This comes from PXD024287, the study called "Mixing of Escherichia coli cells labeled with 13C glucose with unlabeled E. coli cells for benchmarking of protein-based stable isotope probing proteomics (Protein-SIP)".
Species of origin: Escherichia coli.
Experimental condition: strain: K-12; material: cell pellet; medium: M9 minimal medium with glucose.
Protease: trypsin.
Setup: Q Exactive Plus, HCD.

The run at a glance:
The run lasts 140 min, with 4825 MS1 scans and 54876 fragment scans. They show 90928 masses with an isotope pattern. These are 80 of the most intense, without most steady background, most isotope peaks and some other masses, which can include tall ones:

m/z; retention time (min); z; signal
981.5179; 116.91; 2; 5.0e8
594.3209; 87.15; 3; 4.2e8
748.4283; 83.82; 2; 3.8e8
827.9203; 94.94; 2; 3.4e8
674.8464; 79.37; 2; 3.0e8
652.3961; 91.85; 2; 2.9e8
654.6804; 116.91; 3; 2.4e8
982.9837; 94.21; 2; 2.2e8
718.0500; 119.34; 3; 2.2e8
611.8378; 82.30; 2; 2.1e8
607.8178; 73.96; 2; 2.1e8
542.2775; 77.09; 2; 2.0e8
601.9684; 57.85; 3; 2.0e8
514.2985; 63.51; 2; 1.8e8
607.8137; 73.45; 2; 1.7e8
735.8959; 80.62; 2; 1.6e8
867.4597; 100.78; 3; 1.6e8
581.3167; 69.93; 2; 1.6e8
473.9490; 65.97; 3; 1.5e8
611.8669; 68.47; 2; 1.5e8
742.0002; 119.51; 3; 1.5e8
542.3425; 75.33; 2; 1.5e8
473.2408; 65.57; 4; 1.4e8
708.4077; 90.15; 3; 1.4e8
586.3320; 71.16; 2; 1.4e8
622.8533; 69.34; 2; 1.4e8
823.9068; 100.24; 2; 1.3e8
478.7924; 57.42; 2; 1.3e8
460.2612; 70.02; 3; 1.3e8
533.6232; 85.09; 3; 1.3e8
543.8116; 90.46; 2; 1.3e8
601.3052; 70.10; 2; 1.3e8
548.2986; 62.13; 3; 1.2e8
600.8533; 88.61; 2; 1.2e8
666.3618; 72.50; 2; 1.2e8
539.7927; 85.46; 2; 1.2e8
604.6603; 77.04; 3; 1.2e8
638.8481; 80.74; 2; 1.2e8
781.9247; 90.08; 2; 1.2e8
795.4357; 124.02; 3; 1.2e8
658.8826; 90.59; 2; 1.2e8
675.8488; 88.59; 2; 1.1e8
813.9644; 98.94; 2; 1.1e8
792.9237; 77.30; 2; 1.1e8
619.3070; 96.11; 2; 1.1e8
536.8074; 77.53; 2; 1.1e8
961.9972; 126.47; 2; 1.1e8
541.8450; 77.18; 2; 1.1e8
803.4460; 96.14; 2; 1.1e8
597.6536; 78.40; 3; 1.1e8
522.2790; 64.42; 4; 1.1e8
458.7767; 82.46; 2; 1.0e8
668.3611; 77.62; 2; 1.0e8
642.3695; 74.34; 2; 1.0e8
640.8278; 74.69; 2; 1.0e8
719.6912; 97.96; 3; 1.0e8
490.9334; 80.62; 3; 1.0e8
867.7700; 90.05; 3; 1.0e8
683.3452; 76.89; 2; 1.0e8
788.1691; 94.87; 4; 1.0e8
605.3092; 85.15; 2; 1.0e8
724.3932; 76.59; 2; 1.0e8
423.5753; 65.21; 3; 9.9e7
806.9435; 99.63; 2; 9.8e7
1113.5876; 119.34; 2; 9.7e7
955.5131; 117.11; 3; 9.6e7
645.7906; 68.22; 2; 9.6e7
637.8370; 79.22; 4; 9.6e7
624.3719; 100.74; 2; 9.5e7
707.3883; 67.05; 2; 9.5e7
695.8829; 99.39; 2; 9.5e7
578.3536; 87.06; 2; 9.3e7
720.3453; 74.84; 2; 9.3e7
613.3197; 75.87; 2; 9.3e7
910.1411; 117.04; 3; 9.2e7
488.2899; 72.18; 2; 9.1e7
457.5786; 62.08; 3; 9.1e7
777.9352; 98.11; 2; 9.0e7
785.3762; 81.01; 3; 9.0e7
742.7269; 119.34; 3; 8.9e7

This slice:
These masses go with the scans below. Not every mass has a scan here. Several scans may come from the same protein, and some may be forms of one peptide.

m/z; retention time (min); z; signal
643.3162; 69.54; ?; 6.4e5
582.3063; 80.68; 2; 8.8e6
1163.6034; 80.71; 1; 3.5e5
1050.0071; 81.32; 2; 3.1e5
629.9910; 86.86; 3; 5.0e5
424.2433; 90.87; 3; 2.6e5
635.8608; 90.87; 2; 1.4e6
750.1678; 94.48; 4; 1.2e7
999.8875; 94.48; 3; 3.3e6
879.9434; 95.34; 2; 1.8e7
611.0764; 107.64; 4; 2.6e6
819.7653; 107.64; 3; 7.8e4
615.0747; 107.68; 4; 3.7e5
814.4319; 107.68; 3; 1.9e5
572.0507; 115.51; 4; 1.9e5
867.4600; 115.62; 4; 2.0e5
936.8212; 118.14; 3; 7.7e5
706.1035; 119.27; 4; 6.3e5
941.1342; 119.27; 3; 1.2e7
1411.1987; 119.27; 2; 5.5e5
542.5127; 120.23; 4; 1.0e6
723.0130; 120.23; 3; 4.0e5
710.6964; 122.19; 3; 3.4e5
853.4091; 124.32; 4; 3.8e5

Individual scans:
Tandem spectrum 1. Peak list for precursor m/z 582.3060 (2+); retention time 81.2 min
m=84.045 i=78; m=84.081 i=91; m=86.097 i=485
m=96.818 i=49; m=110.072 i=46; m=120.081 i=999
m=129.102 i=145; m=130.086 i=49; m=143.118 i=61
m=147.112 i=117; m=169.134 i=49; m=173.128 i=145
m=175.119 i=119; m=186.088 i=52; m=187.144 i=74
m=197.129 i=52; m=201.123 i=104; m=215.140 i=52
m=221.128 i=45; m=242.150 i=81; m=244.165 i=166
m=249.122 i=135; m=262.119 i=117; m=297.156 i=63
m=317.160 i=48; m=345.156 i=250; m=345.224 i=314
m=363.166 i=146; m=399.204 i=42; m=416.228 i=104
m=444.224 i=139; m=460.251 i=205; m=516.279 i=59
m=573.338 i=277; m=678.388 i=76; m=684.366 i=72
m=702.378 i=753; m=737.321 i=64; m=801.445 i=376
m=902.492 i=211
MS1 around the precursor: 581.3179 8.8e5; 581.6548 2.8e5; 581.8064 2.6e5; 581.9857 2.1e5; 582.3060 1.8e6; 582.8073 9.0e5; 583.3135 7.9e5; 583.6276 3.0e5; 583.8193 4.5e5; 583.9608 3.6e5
Call: GGFTVELN[Deamidated]GIR
Confidence: 99%
Protein: Small ribosomal subunit protein bS1 (rpsA, P0AG69)
Peak assignments:
- 84.045: E-H2O immonium
- 86.097: L/I immonium
- 120.081: F immonium
- 173.128: int(TV-CO)
- 175.119: y1
- 201.123: int(TV)
- 221.128: int(FT-CO)
- 249.122: int(FT)
- 262.119: b3
- 345.156: b4-H2O
- 345.224: y3
- 363.166: b4
- 444.224: b5-H2O
- 460.251: y4
- 516.279: y9-H2O^2
- 573.338: y5
- 684.366: y6-H2O
- 702.378: y6
- 801.445: y7
- 902.492: y8

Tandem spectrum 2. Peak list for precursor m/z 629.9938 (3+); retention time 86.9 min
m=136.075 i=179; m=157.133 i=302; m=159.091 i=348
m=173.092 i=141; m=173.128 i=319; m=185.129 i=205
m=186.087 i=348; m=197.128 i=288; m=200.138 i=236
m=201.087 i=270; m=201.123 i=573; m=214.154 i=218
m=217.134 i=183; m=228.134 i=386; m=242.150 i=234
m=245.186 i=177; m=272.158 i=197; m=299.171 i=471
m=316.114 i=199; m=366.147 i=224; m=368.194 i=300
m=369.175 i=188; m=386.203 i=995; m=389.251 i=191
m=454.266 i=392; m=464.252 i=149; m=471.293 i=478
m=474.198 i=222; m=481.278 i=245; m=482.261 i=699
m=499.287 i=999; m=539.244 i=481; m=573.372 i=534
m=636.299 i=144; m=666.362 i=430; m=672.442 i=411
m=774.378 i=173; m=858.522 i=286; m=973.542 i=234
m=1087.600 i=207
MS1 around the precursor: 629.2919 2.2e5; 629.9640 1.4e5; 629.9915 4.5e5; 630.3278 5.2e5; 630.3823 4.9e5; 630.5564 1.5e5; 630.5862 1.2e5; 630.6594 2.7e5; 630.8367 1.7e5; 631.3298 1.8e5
Call: QLAEDPFNN[Deamidated]WVALNKK
Confidence: 90%
Lower-ranked matches: QLAEDPFN[Deamidated]NWVALNKK (10%)
These differ only in where the modification sits.
Protein: Small ribosomal subunit protein bS1 (rpsA, P0AG69)
Peak assignments under the best match:
- 159.091: W immonium
- 214.154: a2
- 242.150: b2
- 299.171: int(ALN)
- 316.114: int(AED)
- 389.251: y3
- 474.198: int(DPFN)
- 539.244: b5-H2O
- 573.372: y5
- 636.299: b6-H2O
- 666.362: y11^2
- 672.442: y6
- 858.522: y7
- 973.542: y8
- 1087.600: y9

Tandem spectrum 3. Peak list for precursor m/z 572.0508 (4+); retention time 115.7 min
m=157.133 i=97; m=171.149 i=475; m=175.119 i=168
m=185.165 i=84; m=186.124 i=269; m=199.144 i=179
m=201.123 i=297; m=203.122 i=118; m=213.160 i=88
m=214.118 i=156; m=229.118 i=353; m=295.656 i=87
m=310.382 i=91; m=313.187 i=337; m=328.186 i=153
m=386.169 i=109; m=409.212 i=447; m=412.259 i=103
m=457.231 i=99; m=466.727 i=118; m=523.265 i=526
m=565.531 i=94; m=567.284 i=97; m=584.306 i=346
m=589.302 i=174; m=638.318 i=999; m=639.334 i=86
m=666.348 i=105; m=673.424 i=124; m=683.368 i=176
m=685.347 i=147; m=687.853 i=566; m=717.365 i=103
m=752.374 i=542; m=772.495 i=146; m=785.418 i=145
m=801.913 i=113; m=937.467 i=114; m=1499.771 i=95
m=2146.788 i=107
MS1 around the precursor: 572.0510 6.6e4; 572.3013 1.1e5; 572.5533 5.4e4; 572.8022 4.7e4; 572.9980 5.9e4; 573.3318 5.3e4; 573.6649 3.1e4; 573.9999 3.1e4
Call: VVNVGDVVEVMVLDIDEERR
Confidence: 99%
Protein: Small ribosomal subunit protein bS1 (rpsA, P0AG69)
Peak assignments:
- 171.149: a2
- 175.119: y1
- 185.165: int(VL-CO)
- 186.124: int(VN-CO)
- 199.144: b2
- 201.123: int(VE-CO)
- 213.160: int(VL)
- 214.118: int(VN)
- 229.118: int(VE)
- 313.187: b3
- 328.186: int(VVE)
- 386.169: int(NVGD)
- 409.212: y6^2
- 412.259: b4
- 457.231: int(LDID)
- 466.727: y7^2
- 523.265: y8^2
- 567.284: b6-NH3
- 584.306: b6
- 589.302: y4
- 638.318: y10^2
- 666.348: b7-NH3
- 683.368: b7
- 687.853: y11^2
- 752.374: y12^2
- 801.913: y13^2
- 937.467: y16^2

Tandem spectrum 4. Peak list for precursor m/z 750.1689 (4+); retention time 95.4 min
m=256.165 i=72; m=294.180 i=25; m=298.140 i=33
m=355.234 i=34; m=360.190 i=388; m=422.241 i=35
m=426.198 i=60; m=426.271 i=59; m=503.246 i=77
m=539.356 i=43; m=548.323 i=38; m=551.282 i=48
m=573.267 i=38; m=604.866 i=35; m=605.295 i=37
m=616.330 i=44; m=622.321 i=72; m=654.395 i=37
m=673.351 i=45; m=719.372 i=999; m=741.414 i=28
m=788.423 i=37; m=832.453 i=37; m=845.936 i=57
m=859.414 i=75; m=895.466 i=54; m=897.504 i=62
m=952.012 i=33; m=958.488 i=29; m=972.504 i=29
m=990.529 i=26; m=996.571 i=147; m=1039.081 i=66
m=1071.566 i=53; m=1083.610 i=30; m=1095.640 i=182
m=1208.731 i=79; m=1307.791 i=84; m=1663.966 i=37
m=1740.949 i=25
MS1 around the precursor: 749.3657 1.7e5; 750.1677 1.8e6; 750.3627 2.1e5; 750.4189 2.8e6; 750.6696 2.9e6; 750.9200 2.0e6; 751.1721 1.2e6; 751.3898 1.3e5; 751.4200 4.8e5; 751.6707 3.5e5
Call: GVVVAIDKDVVLVDAGLKSESAIPAEQFK
Confidence: 99%
Protein: Small ribosomal subunit protein bS1 (rpsA, P0AG69)
Peak assignments:
- 256.165: b3
- 294.180: y2
- 298.140: int(PAE)
- 355.234: b4
- 360.190: y6^2
- 422.241: y3
- 426.198: int(PAEQ)
- 426.271: b5
- 539.356: b6
- 548.323: b11^2
- 551.282: y4
- 573.267: int(PAEQF)
- 604.866: b12^2
- 605.295: y5-NH3
- 622.321: y5
- 719.372: y6
- 788.423: y15^2
- 832.453: y7
- 845.936: y16^2
- 895.466: y17^2
- 897.504: b9
- 952.012: y18^2
- 990.529: y9
- 996.571: b10
- 1039.081: b21-H2O^2
- 1083.610: b22^2
- 1095.640: b11
- 1208.731: b12
- 1307.791: b13
- 1663.966: b17

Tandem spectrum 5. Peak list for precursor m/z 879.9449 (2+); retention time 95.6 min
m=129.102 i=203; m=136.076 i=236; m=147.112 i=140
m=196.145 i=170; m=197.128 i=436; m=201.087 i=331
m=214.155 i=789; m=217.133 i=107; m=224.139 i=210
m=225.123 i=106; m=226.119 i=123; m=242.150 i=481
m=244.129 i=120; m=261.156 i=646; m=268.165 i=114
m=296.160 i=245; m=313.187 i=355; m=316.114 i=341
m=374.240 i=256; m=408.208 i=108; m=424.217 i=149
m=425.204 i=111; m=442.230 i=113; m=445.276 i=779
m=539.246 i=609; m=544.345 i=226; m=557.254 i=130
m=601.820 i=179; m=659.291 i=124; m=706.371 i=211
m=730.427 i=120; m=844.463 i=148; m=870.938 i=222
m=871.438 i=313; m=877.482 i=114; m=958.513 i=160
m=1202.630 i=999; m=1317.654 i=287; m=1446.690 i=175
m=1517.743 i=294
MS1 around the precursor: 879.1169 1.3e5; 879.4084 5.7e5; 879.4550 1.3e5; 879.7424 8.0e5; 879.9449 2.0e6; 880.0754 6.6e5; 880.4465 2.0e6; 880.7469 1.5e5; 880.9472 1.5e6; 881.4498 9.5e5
Compared with scan 2, this peptide measures about 129.08 Da lighter. Shared peaks include scan 2's b2. Shifted by that mass, divided by the ion's charge: scan 2's y8 to 844.463 (y7 here), y9 to 958.513 (y8 here), y11^2 to 601.820 (y10^2 here).
Call: QLAEDPFNNWVALNK
Confidence: 99%
Protein: Small ribosomal subunit protein bS1 (rpsA, P0AG69)
Peak assignments:
- 129.102: y1-H2O
- 147.112: y1
- 201.087: int(AE)
- 214.155: a2
- 224.139: b2-H2O
- 225.123: b2-NH3
- 242.150: b2
- 244.129: y2-NH3
- 261.156: y2
- 296.160: b3-NH3
- 313.187: b3
- 316.114: int(AED)
- 374.240: y3
- 424.217: b4-H2O
- 425.204: b4-NH3
- 442.230: b4
- 445.276: y4
- 539.246: b5-H2O
- 544.345: y5
- 557.254: b5
- 601.820: y10^2
- 659.291: int(PFNNW)
- 730.427: y6
- 844.463: y7
- 870.938: precursor-H2O^2
- 871.438: precursor-NH3^2
- 958.513: y8
- 1202.630: y10
- 1317.654: y11
- 1446.690: y12
- 1517.743: y13

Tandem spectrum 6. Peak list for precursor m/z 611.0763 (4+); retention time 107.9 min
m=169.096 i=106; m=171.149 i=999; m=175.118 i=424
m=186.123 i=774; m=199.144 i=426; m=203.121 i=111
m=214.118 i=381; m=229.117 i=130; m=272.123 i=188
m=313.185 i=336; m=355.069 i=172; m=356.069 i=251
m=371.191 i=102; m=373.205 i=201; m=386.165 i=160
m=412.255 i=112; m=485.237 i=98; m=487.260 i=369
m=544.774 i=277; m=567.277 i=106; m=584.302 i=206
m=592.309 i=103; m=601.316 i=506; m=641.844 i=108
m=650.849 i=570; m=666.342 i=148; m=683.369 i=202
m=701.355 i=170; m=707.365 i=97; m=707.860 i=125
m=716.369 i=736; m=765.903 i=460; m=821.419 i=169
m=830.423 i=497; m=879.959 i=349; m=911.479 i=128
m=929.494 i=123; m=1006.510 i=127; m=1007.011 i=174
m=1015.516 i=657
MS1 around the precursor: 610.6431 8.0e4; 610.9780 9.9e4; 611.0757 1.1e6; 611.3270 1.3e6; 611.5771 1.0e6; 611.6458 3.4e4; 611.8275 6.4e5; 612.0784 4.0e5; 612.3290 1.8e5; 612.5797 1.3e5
Compared with scan 3, the neutral mass is about 156.10 Da heavier. Recurring here: scan 3's b2, b3, b4, b6, b7 and y1. Shifted by that mass, divided by the ion's charge: that scan's y6^2 to 487.260 (y7^2 here), y7^2 to 544.774 (y8^2 here), y8^2 to 601.316 (y9^2 here), y10^2 to 716.369 (y11^2 here), y11^2 to 765.903 (y12^2 here).
Call: VVNVGDVVEVMVLDIDEERRR
Confidence: 99%
Protein: Small ribosomal subunit protein bS1 (rpsA, P0AG69)
Peak assignments:
- 171.149: a2
- 175.118: y1
- 186.123: int(VN-CO)
- 199.144: b2
- 214.118: int(VN)
- 229.117: int(VE)
- 272.123: int(VGD)
- 313.185: b3
- 371.191: int(VGDV)
- 373.205: y5^2
- 386.165: int(NVGD)
- 412.255: b4
- 487.260: y7^2
- 544.774: y8^2
- 567.277: b6-NH3
- 584.302: b6
- 592.309: y9-H2O^2
- 601.316: y9^2
- 641.844: y10-H2O^2
- 650.849: y10^2
- 666.342: b7-NH3
- 683.369: b7
- 707.365: y11-H2O^2
- 707.860: y11-NH3^2
- 716.369: y11^2
- 765.903: y12^2
- 821.419: y13-H2O^2
- 830.423: y13^2
- 879.959: y14^2
- 911.479: b9
- 929.494: y15^2
- 1006.510: y17-H2O^2
- 1007.011: y17-NH3^2
- 1015.516: y17^2

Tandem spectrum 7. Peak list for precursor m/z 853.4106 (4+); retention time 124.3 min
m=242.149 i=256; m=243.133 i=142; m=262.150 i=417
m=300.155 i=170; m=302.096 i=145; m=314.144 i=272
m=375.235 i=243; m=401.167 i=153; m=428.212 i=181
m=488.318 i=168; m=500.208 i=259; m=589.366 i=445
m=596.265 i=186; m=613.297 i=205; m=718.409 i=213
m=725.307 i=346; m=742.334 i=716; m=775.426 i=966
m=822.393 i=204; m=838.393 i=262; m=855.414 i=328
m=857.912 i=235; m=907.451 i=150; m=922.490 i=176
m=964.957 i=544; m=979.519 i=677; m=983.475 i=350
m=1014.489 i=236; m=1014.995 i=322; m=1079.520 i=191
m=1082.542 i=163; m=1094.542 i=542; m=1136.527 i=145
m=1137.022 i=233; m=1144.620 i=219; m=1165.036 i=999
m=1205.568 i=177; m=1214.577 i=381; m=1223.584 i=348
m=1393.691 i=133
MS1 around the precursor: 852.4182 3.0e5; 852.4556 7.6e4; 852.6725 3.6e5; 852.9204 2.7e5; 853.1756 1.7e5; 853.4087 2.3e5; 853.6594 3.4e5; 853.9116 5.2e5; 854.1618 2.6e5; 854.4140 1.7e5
Call: NAQGELEIQVGDEVDVALDAVEDGFGETLLSR, carrying a sodium ion in place of a proton (+21.982 Da) at an undetermined site
Confidence: 90%
Protein: Small ribosomal subunit protein bS1 (rpsA, P0AG69)
Peak assignments:
- 242.149: int(IQ)
- 243.133: int(EL)
- 262.150: y2
- 300.155: int(GEL)
- 302.096: int(GDE)
- 314.144: b3
- 375.235: y3
- 401.167: int(VGDE)
- 428.212: int(QGEL)
- 488.318: y4
- 500.208: b5
- 589.366: y5
- 596.265: b6-NH3
- 613.297: b6
- 718.409: y6
- 725.307: b7-NH3
- 742.334: b7
- 775.426: y7
- 822.393: y15^2
- 838.393: b8-NH3
- 855.414: b8
- 857.912: y16^2
- 907.451: y17^2
- 922.490: y8
- 964.957: y18^2
- 979.519: y9
- 983.475: b9
- 1014.489: y19^2
- 1014.995: y19^2+i
- 1082.542: b10
- 1094.542: y10
- 1136.527: y21^2
- 1137.022: y21^2+i
- 1165.036: y22^2
- 1205.568: y11-H2O
- 1214.577: y23^2
- 1223.584: y11
- 1393.691: y13

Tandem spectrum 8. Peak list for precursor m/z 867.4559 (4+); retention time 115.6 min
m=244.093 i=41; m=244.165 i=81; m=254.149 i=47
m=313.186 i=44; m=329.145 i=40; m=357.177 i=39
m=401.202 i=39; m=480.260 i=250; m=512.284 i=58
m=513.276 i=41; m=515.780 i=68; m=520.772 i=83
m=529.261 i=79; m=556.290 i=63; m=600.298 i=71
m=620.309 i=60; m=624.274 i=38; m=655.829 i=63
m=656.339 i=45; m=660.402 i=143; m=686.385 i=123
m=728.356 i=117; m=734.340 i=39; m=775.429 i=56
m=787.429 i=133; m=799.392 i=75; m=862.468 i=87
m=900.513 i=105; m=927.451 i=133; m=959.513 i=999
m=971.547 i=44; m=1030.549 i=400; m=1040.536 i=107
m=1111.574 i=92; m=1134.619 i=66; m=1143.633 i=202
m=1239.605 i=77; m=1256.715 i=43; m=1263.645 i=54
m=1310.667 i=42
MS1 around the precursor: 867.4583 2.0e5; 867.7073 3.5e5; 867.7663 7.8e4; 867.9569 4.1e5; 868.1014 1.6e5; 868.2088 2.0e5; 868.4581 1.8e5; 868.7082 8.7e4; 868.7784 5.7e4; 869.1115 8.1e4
Call: ASLEQAQAQLAQAELNLQDSTLIAPSDGTLLTR
Confidence: 99%
Protein: UPF0194 membrane protein YbhG (ybhG, Q8X7Y9)
Peak assignments:
- 244.093: int(QD)
- 244.165: a3
- 254.149: b3-H2O
- 313.186: int(AQL)
- 329.145: int(EQA)
- 357.177: int(ELN)
- 401.202: b4
- 480.260: y9^2
- 515.780: y10^2
- 529.261: b5
- 600.298: b6
- 660.402: y6
- 728.356: b7
- 775.429: y7
- 799.392: b8
- 862.468: y8
- 927.451: b9
- 959.513: y9
- 1030.549: y10
- 1040.536: b10
- 1111.574: b11
- 1143.633: y11
- 1256.715: y12
- 1310.667: b13

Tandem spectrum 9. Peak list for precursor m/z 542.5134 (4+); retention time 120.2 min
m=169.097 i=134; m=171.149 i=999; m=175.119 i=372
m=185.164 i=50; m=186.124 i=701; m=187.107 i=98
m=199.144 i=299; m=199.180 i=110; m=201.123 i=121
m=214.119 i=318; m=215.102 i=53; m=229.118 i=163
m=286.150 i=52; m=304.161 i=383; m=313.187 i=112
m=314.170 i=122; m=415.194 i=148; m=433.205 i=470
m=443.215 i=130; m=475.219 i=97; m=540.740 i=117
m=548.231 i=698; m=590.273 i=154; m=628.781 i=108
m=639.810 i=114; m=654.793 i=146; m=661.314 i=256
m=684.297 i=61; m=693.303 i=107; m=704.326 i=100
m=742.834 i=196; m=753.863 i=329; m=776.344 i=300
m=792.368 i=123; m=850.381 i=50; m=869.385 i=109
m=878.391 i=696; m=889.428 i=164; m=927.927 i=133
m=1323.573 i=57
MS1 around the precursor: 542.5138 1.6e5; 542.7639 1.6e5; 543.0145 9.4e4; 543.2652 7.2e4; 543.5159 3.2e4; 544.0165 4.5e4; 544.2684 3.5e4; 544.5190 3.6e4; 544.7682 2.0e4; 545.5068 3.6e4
Compared with scan 3, the neutral mass is about 118.15 Da lighter. Shared peaks include that scan's b2, b3 and y1. Moved by the same mass, divided by the ion's charge: scan 3's y12^2 to 693.303 (y11^2 here), y13^2 to 742.834 (y12^2 here), y16^2 to 878.391 (y15^2 here).
Call: VVNVGDVVEVMVLDIDEER + a potassium ion in place of a proton (+37.956 Da) (site open)
Confidence: 90%
Protein: Small ribosomal subunit protein bS1 (rpsA, P0AG69)
Peak assignments:
- 171.149: a2
- 175.119: y1
- 186.124: int(VN-CO)
- 187.107: int(DV-CO)
- 199.144: b2
- 201.123: int(LD-CO)
- 214.119: int(VN)
- 215.102: int(DV)
- 229.118: int(LD)
- 286.150: y2-H2O
- 304.161: y2
- 313.187: b3
- 314.170: int(DVV)
- 415.194: y3-H2O
- 433.205: y3
- 548.231: y4
- 661.314: y5
- 684.297: y11-H2O^2
- 693.303: y11^2
- 742.834: y12^2
- 776.344: y6
- 792.368: y13^2
- 869.385: y15-H2O^2
- 878.391: y15^2
- 889.428: y7
- 927.927: y16^2

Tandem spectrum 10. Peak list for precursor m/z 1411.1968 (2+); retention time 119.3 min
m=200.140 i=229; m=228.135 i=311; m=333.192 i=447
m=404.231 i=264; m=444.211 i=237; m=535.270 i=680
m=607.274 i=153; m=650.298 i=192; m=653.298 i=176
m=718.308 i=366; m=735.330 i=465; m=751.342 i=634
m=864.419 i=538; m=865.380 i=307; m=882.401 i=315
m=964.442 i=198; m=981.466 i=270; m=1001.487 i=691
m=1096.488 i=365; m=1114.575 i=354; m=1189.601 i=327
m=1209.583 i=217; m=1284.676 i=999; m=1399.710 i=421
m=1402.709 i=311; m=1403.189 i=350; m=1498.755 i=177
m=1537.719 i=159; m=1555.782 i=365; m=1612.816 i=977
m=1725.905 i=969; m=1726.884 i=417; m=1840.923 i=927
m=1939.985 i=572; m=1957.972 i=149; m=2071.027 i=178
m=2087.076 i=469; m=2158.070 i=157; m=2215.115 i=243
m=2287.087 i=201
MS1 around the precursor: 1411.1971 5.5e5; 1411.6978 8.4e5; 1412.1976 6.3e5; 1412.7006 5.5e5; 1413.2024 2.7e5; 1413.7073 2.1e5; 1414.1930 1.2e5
Call: NLTDYGAFVDLGGVDGLLHITDMAWK
Confidence: 99%
Protein: Small ribosomal subunit protein bS1 (rpsA, P0AG69)
Peak assignments:
- 200.140: a2
- 228.135: b2
- 333.192: y2
- 404.231: y3
- 444.211: b4
- 535.270: y4
- 607.274: b5
- 650.298: y5
- 718.308: b7-NH3
- 735.330: b7
- 751.342: y6
- 864.419: y7
- 865.380: b8-NH3
- 882.401: b8
- 964.442: b9-NH3
- 981.466: b9
- 1001.487: y8
- 1096.488: b10
- 1114.575: y9
- 1189.601: y22^2
- 1209.583: b11
- 1284.676: y11
- 1399.710: y12
- 1402.709: precursor-NH3^2
- 1498.755: y13
- 1537.719: b15
- 1555.782: y14
- 1612.816: y15
- 1725.905: y16
- 1840.923: y17
- 1939.985: y18
- 1957.972: b19
- 2071.027: b20
- 2087.076: y19
- 2158.070: y20
- 2215.115: y21
- 2287.087: b22

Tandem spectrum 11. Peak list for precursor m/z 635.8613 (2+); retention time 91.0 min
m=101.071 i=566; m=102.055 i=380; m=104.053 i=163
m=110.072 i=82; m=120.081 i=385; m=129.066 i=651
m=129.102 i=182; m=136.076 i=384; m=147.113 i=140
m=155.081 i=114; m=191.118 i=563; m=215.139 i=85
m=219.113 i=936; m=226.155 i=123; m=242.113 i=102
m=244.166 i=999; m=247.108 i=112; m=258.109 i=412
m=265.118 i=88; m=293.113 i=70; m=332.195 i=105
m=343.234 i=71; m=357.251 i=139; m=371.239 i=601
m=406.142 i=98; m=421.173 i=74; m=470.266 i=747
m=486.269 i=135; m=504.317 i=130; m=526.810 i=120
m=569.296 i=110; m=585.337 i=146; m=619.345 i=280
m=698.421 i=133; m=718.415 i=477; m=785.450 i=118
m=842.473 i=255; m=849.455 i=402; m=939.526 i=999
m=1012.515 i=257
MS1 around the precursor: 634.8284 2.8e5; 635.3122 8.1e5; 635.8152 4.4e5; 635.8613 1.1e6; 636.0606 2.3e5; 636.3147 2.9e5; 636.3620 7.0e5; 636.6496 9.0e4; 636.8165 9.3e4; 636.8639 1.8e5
Call: AFLPGSLVDVRP
Confidence: 99%
Protein: Small ribosomal subunit protein bS1 (rpsA, P0AG69)
Peak assignments:
- 120.081: F immonium
- 155.081: int(PG)
- 191.118: a2
- 219.113: b2
- 242.113: int(PGS)
- 332.195: b3
- 371.239: y3
- 470.266: y9^2
- 486.269: b5
- 526.810: y10^2
- 569.296: int(PGSLVD)
- 585.337: y5
- 698.421: y6
- 785.450: b8
- 842.473: y8
- 939.526: y9

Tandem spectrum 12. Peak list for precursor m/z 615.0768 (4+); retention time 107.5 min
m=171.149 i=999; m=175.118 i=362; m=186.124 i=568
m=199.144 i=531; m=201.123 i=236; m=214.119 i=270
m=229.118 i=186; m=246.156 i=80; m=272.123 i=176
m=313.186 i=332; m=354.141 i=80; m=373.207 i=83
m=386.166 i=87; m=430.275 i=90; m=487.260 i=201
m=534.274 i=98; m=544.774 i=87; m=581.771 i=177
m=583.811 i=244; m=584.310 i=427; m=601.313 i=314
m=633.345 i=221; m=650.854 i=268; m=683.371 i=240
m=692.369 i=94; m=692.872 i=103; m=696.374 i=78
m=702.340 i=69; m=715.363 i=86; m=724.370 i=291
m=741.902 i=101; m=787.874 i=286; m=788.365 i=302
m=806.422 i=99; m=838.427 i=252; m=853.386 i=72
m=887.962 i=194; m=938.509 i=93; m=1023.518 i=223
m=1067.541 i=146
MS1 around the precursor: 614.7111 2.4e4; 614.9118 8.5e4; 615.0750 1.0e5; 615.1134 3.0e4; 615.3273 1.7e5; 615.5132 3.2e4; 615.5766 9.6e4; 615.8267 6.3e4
Relative to scan 6, the neutral mass is about 16.00 Da heavier. The peaks in common include scan 6's b6, b7, y1, y5^2, y7^2, y8^2, y9^2 and y10^2. Shifted by that mass, divided by the ion's charge: that scan's y11^2 to 724.370, y13^2 to 838.427, y14^2 to 887.962, y17^2 to 1023.518.
Call: VVNVGDVVEVM[Oxidation]VLDIDEERRR
Confidence: 99%
Protein: Small ribosomal subunit protein bS1 (rpsA, P0AG69)
Peak assignments:
- 171.149: a2
- 175.118: y1
- 186.124: int(VN-CO)
- 199.144: b2
- 201.123: int(VE-CO)
- 214.119: int(VN)
- 229.118: int(VE)
- 272.123: int(VGD)
- 313.186: b3
- 373.207: y5^2
- 386.166: int(NVGD)
- 487.260: y7^2
- 544.774: y8^2
- 584.310: b6
- 601.313: y9^2
- 650.854: y10^2
- 683.371: b7
- 692.369: y11-CH4SO^2
- 692.872: y11-CH4SO^2+i
- 715.363: y11-H2O^2
- 724.370: y11^2
- 806.422: y13-CH4SO^2
- 838.427: y13^2
- 887.962: y14^2
- 1023.518: y17^2
Further peaks fit a co-eluting peptide: TYDAHRDGFVIAGGGGMVVVEELEHALAR (5+), giving y2 246.156, y4 430.275, y6 696.374, y8 938.509, y9 1067.541

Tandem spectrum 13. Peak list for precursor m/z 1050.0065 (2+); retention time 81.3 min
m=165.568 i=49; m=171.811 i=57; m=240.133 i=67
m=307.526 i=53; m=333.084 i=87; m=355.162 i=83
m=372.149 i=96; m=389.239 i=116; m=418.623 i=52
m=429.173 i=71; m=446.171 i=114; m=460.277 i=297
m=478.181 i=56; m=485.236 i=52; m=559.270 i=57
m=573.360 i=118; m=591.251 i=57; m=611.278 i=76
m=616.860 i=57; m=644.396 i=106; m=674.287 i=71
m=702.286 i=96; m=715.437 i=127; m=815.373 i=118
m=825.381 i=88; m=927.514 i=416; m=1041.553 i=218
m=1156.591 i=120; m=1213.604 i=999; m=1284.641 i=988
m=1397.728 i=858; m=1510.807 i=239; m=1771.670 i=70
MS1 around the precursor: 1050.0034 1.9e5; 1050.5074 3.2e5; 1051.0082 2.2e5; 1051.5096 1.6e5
Call: not identified

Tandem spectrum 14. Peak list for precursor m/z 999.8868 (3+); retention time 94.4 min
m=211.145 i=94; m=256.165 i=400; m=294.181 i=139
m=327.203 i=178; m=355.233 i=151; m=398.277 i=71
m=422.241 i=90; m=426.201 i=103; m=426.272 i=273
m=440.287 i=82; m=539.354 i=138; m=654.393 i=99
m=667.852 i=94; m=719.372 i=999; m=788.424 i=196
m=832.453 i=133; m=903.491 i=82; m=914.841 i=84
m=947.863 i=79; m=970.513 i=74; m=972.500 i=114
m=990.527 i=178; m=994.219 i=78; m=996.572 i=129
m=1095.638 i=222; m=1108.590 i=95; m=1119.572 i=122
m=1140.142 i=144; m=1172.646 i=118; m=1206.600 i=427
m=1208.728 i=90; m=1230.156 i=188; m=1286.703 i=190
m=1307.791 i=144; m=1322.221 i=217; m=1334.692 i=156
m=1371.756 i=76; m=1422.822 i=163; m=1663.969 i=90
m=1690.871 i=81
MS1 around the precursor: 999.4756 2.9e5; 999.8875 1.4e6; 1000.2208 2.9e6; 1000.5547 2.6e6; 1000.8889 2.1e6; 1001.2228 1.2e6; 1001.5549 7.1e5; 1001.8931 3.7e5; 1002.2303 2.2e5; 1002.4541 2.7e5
The same neutral mass as scan 4, at another charge. The peaks in common include that scan's b13, b17, y2, y3, y6, y7, y9 and y15^2.
Call: GVVVAIDKDVVLVDAGLKSESAIPAEQFK
Confidence: 99%
Protein: Small ribosomal subunit protein bS1 (rpsA, P0AG69)
Peak assignments:
- 211.145: int(IP)
- 256.165: b3
- 294.181: y2
- 355.233: b4
- 398.277: a5
- 422.241: y3
- 426.201: int(PAEQ)
- 426.272: b5
- 539.354: b6
- 654.393: b7
- 667.852: y12^2
- 719.372: y6
- 788.424: y15^2
- 832.453: y7
- 903.491: y8
- 914.841: y26^3
- 947.863: y27^3
- 972.500: y9-H2O
- 990.527: y9
- 994.219: precursor-NH3^3
- 996.572: b10
- 1095.638: b11
- 1108.590: y21^2
- 1119.572: y10
- 1140.142: b23^2
- 1172.646: y22^2
- 1206.600: y11
- 1208.728: b12
- 1230.156: y23^2
- 1286.703: y24^2
- 1307.791: b13
- 1322.221: y25^2
- 1334.692: y12
- 1371.756: y26^2
- 1422.822: b14
- 1663.969: b17
- 1690.871: y16

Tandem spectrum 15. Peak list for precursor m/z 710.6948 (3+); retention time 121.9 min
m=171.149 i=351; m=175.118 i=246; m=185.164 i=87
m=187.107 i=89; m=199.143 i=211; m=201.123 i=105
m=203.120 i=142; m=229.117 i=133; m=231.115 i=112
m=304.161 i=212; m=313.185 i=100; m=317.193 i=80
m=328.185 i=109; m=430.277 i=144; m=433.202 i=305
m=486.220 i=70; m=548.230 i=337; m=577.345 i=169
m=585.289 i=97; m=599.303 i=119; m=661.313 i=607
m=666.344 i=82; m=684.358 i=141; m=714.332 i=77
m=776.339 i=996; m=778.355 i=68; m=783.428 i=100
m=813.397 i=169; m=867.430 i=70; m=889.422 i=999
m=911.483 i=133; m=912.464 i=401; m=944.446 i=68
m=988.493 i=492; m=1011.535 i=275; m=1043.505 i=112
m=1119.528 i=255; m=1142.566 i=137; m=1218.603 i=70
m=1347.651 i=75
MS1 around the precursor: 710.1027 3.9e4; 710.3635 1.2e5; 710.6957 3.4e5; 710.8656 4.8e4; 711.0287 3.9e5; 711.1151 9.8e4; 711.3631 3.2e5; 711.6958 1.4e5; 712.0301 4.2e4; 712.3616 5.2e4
Against scan 9, this peptide measures about 36.96 Da lighter. The peaks in common include that scan's b2, y1, y2, y3, y4, y5, y6 and y7.
Call: VVN[Deamidated]VGDVVEVMVLDIDEER
Confidence: 50%
Protein: Small ribosomal subunit protein bS1 (rpsA, P0AG69), if the peptide is right
Peak assignments:
- 171.149: a2
- 175.118: y1
- 199.143: b2
- 201.123: int(VE-CO)
- 203.120: int(VM-CO)
- 229.117: int(VE)
- 231.115: int(VM)
- 304.161: y2
- 328.185: int(VVE)
- 433.202: y3
- 548.230: y4
- 585.289: b6
- 661.313: y5
- 666.344: b7-H2O
- 684.358: b7
- 776.339: y6
- 783.428: b8
- 889.422: y7
- 912.464: b9
- 988.493: y8
- 1011.535: b10
- 1119.528: y9
- 1142.566: b11
- 1218.603: y10
- 1347.651: y11

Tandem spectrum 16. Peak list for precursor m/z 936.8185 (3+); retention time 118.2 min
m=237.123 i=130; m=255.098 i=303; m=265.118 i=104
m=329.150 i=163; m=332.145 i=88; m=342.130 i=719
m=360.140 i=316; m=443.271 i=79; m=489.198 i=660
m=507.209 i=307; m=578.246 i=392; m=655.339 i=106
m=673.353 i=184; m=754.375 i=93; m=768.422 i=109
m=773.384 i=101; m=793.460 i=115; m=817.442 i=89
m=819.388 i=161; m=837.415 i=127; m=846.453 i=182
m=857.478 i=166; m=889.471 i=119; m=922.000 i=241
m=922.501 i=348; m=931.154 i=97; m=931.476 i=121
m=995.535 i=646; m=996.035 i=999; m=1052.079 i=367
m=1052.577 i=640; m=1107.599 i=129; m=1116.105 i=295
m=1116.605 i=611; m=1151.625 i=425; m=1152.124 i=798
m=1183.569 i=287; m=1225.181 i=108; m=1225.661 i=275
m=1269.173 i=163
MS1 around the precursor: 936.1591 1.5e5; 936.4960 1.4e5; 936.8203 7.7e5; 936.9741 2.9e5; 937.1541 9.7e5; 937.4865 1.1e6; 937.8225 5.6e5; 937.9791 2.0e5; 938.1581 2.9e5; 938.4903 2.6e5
Call: [Acetyl]-TESFAQLFEESLKEIETRPGSIVR
Confidence: 90%
Protein: Small ribosomal subunit protein bS1 (rpsA, P0AG69)
Peak assignments:
- 255.098: b2-H2O
- 332.145: a3
- 342.130: b3-H2O
- 360.140: b3
- 443.271: y8^2
- 489.198: b4-H2O
- 507.209: b4
- 578.246: b5
- 819.388: b7
- 857.478: y15^2
- 922.000: y16^2
- 922.501: y16^2+i
- 995.535: y17^2
- 996.035: y17^2+i
- 1052.079: y18^2
- 1052.577: y18^2+i
- 1107.599: y19-NH3^2
- 1116.105: y19^2
- 1116.605: y19^2+i
- 1151.625: y20^2
- 1152.124: y20^2+i

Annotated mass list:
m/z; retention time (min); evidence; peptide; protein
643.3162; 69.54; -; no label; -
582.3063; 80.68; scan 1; GGFTVELN[Deamidated]GIR; rpsA
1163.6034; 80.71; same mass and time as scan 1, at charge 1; GGFTVELN[Deamidated]GIR; rpsA
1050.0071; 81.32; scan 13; no label; -
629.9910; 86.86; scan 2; QLAEDPFNN[Deamidated]WVALNKK (site uncertain); rpsA
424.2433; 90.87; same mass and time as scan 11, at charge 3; AFLPGSLVDVRP; rpsA
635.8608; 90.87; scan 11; AFLPGSLVDVRP; rpsA
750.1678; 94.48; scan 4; GVVVAIDKDVVLVDAGLKSESAIPAEQFK; rpsA
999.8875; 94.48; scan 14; GVVVAIDKDVVLVDAGLKSESAIPAEQFK; rpsA
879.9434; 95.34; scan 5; QLAEDPFNNWVALNK; rpsA
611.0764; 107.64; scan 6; VVNVGDVVEVMVLDIDEERRR; rpsA
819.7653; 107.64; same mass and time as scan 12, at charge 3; VVNVGDVVEVM[Oxidation]VLDIDEERRR; rpsA
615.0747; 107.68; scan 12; VVNVGDVVEVM[Oxidation]VLDIDEERRR; rpsA
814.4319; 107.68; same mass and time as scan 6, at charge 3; VVNVGDVVEVMVLDIDEERRR; rpsA
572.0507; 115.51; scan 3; VVNVGDVVEVMVLDIDEERR; rpsA
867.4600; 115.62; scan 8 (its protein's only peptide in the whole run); ASLEQAQAQLAQAELNLQDSTLIAPSDGTLLTR; ybhG (rests on one peptide)
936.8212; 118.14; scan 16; [Acetyl]-TESFAQLFEESLKEIETRPGSIVR; rpsA
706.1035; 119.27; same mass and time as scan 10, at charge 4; NLTDYGAFVDLGGVDGLLHITDMAWK; rpsA
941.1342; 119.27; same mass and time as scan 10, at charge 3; NLTDYGAFVDLGGVDGLLHITDMAWK; rpsA
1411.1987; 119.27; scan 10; NLTDYGAFVDLGGVDGLLHITDMAWK; rpsA
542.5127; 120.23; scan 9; VVNVGDVVEVMVLDIDEER, carrying a potassium ion in place of a proton (+37.956 Da) at an undetermined site; rpsA
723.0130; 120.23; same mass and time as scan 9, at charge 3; VVNVGDVVEVMVLDIDEER with a potassium ion in place of a proton (+37.956 Da); the site is not settled; rpsA
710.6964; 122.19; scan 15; VVN[Deamidated]VGDVVEVMVLDIDEER (uncertain); rpsA, if the peptide is right
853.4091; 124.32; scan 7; NAQGELEIQVGDEVDVALDAVEDGFGETLLSR, carrying a sodium ion in place of a proton (+21.982 Da) at an undetermined site; rpsA

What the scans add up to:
- Scans 1, 2, 3, 4, 5, 6, 7, 9, 10, 11, 12, 14 and 16: 11 peptides of Small ribosomal subunit protein bS1 (rpsA, P0AG69). These scans cover residues 2-86, 118-140, 201-226, 321-341 and 435-450 of its 557 residues. Scan 15 may belong here too.